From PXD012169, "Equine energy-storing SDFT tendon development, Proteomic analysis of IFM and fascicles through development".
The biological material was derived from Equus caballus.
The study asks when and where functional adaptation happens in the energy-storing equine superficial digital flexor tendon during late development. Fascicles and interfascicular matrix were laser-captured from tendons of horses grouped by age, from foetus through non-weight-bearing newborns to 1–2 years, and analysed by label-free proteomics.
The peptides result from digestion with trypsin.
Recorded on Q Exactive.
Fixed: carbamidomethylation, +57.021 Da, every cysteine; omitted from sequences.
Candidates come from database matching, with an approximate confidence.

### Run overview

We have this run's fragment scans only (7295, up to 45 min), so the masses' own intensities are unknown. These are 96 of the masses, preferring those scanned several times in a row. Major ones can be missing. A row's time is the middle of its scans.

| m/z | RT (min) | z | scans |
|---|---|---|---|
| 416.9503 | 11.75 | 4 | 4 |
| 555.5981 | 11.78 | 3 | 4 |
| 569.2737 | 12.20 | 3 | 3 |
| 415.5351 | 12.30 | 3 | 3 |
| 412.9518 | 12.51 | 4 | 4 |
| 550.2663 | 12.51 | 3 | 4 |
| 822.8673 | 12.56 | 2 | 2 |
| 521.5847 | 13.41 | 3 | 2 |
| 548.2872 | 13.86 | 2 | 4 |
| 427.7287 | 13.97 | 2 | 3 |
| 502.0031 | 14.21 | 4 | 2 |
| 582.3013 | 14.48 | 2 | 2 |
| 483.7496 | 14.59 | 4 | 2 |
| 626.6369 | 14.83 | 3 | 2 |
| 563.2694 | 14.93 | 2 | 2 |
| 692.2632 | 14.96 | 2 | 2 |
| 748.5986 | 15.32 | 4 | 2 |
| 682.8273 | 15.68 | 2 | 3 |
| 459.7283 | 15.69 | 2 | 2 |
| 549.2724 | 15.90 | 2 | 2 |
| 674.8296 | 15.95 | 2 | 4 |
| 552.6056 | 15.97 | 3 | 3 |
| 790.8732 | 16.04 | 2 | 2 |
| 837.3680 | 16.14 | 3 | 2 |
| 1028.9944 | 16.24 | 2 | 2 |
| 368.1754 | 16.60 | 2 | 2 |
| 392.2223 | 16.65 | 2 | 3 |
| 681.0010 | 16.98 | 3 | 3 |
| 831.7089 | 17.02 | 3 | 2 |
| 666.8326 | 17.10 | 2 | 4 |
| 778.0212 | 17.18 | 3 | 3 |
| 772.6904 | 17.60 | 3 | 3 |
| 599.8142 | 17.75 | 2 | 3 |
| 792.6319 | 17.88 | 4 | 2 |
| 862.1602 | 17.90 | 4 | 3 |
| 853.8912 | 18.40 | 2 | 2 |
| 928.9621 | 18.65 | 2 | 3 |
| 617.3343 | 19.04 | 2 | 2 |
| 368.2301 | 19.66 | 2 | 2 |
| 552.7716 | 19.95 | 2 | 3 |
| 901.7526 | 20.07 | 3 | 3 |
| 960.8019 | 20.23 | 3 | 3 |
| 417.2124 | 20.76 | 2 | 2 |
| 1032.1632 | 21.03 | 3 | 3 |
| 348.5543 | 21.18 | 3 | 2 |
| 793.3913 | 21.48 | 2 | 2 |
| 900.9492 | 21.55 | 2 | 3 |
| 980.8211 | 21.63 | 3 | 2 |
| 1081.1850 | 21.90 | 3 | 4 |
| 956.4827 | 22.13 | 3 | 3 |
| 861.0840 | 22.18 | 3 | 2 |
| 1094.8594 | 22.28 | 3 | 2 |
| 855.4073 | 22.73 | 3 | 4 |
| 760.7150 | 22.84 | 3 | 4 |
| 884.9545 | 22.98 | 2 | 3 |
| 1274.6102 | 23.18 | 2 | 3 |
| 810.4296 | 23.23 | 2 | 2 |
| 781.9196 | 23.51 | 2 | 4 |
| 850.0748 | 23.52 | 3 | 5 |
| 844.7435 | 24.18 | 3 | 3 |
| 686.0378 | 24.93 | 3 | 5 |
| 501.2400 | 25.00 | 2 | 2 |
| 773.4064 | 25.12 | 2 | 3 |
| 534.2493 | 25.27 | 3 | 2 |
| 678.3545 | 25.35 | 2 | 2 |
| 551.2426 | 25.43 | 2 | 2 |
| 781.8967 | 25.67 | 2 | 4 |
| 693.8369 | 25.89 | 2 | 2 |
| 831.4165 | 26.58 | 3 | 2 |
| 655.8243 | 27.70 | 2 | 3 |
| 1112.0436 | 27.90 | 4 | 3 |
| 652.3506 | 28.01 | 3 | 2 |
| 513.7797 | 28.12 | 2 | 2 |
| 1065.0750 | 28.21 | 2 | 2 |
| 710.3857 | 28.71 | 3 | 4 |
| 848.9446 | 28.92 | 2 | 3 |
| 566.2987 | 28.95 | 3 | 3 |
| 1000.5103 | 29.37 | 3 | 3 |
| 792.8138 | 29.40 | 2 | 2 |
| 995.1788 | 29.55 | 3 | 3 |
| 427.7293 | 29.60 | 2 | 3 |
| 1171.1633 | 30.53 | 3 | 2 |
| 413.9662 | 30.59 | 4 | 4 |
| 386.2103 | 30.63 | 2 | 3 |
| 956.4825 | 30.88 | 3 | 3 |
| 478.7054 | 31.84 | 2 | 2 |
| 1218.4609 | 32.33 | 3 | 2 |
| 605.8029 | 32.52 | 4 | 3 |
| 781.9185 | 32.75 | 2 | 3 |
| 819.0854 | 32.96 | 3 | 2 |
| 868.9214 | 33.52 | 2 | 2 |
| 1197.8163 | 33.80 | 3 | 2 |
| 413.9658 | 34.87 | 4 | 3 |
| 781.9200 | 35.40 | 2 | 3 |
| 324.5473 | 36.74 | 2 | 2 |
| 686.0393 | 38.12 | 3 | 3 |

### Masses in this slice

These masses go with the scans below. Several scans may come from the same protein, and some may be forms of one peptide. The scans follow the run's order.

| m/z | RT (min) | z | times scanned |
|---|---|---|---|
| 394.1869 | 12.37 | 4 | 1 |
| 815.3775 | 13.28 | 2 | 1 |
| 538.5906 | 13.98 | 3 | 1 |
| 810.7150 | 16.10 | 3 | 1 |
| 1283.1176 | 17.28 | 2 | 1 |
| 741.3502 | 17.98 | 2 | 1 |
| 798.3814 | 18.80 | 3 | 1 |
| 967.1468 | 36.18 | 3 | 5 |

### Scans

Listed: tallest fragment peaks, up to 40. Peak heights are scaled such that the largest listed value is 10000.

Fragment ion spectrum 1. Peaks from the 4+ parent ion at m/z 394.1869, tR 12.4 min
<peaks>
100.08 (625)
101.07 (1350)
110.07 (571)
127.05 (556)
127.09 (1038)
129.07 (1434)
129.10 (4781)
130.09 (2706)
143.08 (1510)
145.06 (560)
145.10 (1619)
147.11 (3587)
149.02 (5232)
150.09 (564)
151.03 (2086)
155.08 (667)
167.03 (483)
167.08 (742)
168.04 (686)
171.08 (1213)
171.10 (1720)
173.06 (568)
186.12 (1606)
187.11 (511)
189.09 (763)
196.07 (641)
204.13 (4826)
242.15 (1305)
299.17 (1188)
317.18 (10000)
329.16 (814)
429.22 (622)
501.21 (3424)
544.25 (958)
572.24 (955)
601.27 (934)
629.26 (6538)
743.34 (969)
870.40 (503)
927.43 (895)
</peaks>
Proposed peptides:
#1 GDRGDAGP(ox)KGADGSP(ox)GK (65%)
Protein: Collagen type I alpha 1 chain (COL1A1, A0A9L0RB71), if the peptide is right
Fragment ions: int(AG-CO) (101.07); int(AG) (129.07); y1-H2O (129.10); y1-NH3 (130.09); int(GP(ox)-CO) (143.08); a2 (145.06); y1 (147.11); int(GP(ox)) (171.08); b2 (173.06); y2-H2O (186.12); y2-NH3 (187.11); y2 (204.13); int(P(ox)K) (242.15); y3-H2O (299.17); y3 (317.18); b3 (329.16); b5 (501.21); a6 (544.25); b6 (572.24); a7 (601.27); b7 (629.26); b9 (870.40); b10 (927.43)

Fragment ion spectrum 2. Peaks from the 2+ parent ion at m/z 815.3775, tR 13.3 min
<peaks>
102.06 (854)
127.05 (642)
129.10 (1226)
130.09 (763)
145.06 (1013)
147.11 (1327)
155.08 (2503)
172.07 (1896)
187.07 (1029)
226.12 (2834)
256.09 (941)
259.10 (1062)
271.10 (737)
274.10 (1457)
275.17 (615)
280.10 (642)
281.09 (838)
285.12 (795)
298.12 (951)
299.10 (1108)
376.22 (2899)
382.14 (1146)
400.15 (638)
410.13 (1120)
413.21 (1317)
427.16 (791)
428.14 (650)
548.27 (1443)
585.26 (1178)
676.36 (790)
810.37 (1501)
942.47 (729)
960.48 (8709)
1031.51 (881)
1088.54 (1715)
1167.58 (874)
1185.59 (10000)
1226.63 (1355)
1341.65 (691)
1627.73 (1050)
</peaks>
Proposed peptides:
#1 GNSGEPGAP(ox)GNKGDTGAK (70%)
Protein: Collagen type I alpha 1 chain (COL1A1, A0A9L0RB71), if the peptide is right
Fragment ions: imm. E (102.06); int(SG-H2O) (127.05); y1-H2O (129.10); y1-NH3 (130.09); int(SG) (145.06); y1 (147.11); int(PG) (155.08); b2 (172.07); int(GE) (187.07); int(PGA) (226.12); int(SGE-H2O) (256.09); b3 (259.10); int(SGE) (274.10); y3 (275.17); int(P(ox)GN) (285.12); b4-H2O (298.12); b4-NH3 (299.10); y4 (376.22); int(P(ox)GNK) (413.21); b5-H2O (427.16); b5-NH3 (428.14); y6 (548.27); int(P(ox)GNKGD) (585.26); y7 (676.36); y10-H2O (942.47); y10 (960.48); y11 (1031.51); y12 (1088.54); y13-H2O (1167.58); y13 (1185.59)

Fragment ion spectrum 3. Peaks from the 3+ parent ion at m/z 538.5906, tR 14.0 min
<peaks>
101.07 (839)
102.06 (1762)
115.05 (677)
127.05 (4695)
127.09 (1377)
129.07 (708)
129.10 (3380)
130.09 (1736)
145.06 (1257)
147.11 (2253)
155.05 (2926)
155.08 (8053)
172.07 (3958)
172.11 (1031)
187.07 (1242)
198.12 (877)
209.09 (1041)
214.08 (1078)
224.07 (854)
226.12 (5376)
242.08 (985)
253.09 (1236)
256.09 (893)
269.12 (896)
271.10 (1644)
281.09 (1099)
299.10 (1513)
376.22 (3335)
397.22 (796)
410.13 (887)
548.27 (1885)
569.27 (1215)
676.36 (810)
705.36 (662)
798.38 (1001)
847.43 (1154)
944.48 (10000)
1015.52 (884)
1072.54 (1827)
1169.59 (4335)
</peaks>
Proposed peptides:
#1 GNSGEPGAPGNKGDTGAK (99%)
Protein: Collagen type I alpha 1 chain (COL1A1, A0A9L0RB71)
Fragment ions: int(GA-CO) (101.07); imm. E (102.06); int(SG-H2O) (127.05); int(PG-CO) (127.09); int(GA) (129.07); y1-H2O (129.10); y1-NH3 (130.09); int(SG) (145.06); y1 (147.11); b2-NH3 (155.05); int(PG) (155.08); b2 (172.07); int(GE) (187.07); int(PGA) (226.12); b3-NH3 (242.08); int(PGN) (269.12); b4-NH3 (299.10); y4 (376.22); int(PGNK) (397.22); y6 (548.27); int(PGNKGD) (569.27); y7 (676.36); y9 (847.43); y10 (944.48); y11 (1015.52); y12 (1072.54); y13 (1169.59)

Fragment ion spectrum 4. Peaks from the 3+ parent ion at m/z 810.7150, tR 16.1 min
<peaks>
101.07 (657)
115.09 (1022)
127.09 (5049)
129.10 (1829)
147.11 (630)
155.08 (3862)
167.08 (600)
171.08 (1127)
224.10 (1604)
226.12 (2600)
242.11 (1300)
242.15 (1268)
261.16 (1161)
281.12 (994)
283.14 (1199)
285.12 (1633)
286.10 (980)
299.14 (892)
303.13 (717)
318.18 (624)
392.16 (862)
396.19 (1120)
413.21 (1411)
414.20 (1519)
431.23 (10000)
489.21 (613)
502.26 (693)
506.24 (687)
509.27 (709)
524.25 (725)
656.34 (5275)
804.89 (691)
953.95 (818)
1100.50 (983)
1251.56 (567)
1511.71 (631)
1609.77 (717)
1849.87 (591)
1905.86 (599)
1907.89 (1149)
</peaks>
Proposed peptides:
#1 GPSGPQGPSGPP(ox)GP(ox)KGNSGEPGAP(ox)GNK (65%)
#2 GPSGPQGPSGP(ox)P(ox)GPKGNSGEPGAP(ox)GNK (5%)
Localization is not certain.
Protein: Collagen type I alpha 1 chain (COL1A1, A0A9L0RB71), if the peptide is right
Fragment ions for the first candidate: imm. Q (101.07); a2 (127.09); y1-H2O (129.10); y1 (147.11); b2 (155.08); int(P(ox)G) (171.08); b3-H2O (224.10); int(PQ) (226.12); b3 (242.11); int(P(ox)K) (242.15); y2 (261.16); b4-H2O (281.12); int(GPQ) (283.14); int(P(ox)GN) (285.12); b4 (299.14); y3 (318.18); b5 (396.19); y4-H2O (413.21); y4-NH3 (414.20); y4 (431.23); y5 (502.26); b6-H2O (506.24); int(PP(ox)GP(ox)K) (509.27); b6 (524.25); y7 (656.34); y17(2+) (804.89); y21(2+) (953.95); y12 (1100.50); y16 (1511.71); y20 (1849.87)

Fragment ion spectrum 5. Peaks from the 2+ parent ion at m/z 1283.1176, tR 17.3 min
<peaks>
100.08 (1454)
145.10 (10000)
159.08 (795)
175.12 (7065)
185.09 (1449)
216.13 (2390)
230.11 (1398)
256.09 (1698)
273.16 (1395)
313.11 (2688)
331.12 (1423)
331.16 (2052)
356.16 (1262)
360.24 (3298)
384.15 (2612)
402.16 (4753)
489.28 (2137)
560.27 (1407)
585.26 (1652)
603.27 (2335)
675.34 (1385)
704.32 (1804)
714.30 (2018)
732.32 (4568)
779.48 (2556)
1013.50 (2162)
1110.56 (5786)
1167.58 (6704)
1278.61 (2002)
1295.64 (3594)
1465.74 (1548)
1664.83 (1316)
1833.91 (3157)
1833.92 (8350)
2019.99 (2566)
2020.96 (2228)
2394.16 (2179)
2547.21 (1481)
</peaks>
Proposed peptides: no confident match

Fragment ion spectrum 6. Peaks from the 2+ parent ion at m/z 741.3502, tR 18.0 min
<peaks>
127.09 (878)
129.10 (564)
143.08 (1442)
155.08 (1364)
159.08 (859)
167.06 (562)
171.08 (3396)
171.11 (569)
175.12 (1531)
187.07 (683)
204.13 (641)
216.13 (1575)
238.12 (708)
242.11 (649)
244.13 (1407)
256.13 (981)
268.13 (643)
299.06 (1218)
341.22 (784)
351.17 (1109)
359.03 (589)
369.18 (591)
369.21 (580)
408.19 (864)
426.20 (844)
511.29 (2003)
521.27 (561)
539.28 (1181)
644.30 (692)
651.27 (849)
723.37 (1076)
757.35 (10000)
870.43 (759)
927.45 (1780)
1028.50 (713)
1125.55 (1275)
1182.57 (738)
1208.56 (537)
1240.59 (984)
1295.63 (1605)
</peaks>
Proposed peptides:
#1 GEP(ox)GPTGLP(ox)GP(ox)P(ox)GER (75%)
Protein: Collagen type I alpha 1 chain (COL1A1, A0A9L0RB71), if the peptide is right
Fragment ions: int(GP-CO) (127.09); int(P(ox)G-CO) (143.08); int(GP) (155.08); a2 (159.08); int(P(ox)G) (171.08); int(GL) (171.11); y1 (175.12); b2 (187.07); int(GPT-H2O) (238.12); int(GPT) (256.13); int(P(ox)GP) (268.13); int(P(ox)GPT) (369.18); int(PTGL) (369.21); int(P(ox)GPTG) (426.20); int(P(ox)GPTGL) (539.28); y6 (644.30); y7 (757.35); y8 (870.43); y9 (927.45); y10 (1028.50); y11 (1125.55); y12 (1182.57); y13 (1295.63)

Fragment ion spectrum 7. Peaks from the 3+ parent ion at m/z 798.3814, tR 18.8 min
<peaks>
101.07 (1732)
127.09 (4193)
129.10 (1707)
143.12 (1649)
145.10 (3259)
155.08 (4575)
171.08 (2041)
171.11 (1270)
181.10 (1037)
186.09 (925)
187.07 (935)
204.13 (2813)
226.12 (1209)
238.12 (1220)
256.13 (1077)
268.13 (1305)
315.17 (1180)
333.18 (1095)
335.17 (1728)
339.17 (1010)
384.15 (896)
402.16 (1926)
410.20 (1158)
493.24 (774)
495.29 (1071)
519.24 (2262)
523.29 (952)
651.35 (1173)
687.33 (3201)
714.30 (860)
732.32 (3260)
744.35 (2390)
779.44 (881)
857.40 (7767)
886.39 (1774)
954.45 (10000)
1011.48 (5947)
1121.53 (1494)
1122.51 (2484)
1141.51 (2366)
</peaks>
Proposed peptides: none found

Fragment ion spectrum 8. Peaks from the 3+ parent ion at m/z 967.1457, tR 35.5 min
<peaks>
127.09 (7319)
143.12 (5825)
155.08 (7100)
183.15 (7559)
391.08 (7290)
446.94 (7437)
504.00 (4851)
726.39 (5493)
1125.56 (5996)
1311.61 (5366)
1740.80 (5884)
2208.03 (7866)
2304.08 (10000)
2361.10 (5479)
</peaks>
Proposed peptides:
#1 GLTGPIGP(ox)P(ox)GPAGAP(ox)GDKGETGPSGPAGPTGAR (15%)
#2 GLTGPIGPP(ox)GP(ox)AGAP(ox)GDKGETGPSGPAGPTGAR (15%)
#3 GLTGP(ox)IGPP(ox)GPAGAP(ox)GDKGETGPSGPAGPTGAR (5%)
Localization is not certain.
Protein: Collagen type I alpha 1 chain (COL1A1, A0A9L0RB71), if the peptide is right
Fragment ions for the first candidate: int(GP-CO) (127.09); a2 (143.12); int(GP) (155.08); y8 (726.39); y13 (1125.56); y15 (1311.61); y26 (2304.08); y27 (2361.10)

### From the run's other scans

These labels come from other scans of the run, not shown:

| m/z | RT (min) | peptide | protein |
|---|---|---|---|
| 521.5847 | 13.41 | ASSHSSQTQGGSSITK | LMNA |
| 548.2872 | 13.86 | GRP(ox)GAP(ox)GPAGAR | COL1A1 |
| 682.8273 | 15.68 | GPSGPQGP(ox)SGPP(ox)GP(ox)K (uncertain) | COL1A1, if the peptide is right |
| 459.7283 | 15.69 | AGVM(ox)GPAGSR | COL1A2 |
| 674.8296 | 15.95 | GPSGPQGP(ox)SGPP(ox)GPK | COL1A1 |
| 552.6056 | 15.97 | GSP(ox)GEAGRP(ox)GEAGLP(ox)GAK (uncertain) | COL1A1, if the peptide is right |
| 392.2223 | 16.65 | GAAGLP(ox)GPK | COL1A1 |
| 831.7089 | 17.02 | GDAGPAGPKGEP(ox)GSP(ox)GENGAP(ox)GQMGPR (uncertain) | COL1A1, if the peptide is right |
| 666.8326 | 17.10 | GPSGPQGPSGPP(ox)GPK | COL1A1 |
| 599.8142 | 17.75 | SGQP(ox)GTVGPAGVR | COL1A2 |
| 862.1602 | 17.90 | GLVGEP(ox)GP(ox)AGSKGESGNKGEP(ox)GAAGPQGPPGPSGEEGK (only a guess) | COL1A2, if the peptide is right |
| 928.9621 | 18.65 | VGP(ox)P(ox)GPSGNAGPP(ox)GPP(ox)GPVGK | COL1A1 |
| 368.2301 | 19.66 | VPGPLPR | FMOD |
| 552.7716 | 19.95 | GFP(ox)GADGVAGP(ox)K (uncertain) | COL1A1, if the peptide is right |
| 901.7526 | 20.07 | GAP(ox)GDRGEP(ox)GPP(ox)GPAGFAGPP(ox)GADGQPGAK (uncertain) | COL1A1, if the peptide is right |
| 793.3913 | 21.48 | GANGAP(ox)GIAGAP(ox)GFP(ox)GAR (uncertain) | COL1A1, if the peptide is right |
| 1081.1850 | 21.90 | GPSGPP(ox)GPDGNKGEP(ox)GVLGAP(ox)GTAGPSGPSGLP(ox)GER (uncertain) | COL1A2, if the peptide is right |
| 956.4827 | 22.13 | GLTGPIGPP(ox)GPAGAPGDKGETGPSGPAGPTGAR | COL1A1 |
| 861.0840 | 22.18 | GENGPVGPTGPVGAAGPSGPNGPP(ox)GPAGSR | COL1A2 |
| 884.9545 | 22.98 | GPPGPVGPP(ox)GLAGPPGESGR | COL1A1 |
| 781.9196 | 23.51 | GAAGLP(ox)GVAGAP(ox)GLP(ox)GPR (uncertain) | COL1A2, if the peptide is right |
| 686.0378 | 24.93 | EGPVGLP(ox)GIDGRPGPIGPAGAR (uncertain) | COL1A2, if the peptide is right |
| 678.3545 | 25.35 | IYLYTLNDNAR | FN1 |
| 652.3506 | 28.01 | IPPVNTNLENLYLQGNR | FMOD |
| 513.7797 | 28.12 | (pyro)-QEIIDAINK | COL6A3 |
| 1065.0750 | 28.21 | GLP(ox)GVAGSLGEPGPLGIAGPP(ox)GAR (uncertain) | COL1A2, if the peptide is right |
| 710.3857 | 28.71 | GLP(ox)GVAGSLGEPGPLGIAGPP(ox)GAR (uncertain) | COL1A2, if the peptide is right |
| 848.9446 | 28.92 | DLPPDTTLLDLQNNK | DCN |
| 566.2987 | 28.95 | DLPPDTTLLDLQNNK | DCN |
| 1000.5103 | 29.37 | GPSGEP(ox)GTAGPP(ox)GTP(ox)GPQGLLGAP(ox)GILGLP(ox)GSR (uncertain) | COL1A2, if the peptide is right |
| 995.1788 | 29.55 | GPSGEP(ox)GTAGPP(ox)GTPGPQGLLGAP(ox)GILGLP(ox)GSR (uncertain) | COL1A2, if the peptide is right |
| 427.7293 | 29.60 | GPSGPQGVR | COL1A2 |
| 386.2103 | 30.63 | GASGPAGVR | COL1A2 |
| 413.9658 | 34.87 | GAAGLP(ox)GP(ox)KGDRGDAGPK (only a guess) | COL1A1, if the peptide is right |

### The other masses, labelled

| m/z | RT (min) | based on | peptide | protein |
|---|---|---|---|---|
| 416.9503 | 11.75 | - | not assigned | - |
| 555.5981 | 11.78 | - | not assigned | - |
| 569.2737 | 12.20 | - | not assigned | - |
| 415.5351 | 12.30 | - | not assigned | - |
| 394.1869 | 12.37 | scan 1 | GDRGDAGP(ox)KGADGSP(ox)GK (uncertain) | COL1A1, if the peptide is right |
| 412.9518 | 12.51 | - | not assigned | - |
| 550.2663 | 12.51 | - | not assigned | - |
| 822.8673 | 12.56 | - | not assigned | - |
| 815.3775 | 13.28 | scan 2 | GNSGEPGAP(ox)GNKGDTGAK (uncertain) | COL1A1, if the peptide is right |
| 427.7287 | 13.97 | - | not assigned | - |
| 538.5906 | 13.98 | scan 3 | GNSGEPGAPGNKGDTGAK | COL1A1 |
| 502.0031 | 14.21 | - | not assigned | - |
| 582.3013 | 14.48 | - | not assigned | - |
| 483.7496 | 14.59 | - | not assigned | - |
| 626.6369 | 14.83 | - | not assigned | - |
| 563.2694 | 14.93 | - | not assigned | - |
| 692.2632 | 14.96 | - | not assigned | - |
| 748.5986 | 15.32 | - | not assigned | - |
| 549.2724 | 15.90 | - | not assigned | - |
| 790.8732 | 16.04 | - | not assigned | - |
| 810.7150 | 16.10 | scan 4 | GPSGPQGPSGPP(ox)GP(ox)KGNSGEPGAP(ox)GNK (uncertain) | COL1A1, if the peptide is right |
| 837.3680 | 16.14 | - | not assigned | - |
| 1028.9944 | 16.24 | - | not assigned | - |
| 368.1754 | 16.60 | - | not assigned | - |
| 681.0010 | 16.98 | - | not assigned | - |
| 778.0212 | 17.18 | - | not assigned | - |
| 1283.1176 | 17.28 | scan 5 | not assigned | - |
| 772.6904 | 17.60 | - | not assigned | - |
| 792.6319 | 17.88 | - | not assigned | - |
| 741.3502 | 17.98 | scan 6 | GEP(ox)GPTGLP(ox)GP(ox)P(ox)GER (uncertain) | COL1A1, if the peptide is right |
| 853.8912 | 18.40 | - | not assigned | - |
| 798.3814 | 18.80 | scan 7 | not assigned | - |
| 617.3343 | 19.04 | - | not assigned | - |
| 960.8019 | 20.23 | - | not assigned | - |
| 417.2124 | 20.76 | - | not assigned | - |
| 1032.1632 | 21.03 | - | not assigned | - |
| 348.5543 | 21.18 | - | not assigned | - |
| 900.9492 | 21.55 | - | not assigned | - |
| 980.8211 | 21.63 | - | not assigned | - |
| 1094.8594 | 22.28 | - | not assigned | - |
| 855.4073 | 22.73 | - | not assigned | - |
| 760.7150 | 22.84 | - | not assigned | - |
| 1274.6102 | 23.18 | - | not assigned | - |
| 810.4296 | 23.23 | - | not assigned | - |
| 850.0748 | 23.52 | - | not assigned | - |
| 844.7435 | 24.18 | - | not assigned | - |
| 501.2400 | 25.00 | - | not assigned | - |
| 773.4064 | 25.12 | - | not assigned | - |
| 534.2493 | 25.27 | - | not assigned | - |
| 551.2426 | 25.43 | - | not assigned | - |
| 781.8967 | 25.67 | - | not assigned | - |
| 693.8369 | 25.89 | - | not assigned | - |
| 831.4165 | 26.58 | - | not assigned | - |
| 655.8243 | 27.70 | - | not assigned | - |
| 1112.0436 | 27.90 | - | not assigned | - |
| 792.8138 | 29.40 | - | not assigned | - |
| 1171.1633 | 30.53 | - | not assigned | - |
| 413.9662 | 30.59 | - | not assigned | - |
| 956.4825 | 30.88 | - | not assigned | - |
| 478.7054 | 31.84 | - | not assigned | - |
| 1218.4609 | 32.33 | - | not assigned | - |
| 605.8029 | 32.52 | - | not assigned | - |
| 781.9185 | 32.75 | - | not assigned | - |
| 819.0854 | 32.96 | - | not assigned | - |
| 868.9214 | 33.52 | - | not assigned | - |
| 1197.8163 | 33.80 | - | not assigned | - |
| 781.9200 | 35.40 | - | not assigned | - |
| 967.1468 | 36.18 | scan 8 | GLTGPIGP(ox)P(ox)GPAGAP(ox)GDKGETGPSGPAGPTGAR (only a guess) | COL1A1, if the peptide is right |
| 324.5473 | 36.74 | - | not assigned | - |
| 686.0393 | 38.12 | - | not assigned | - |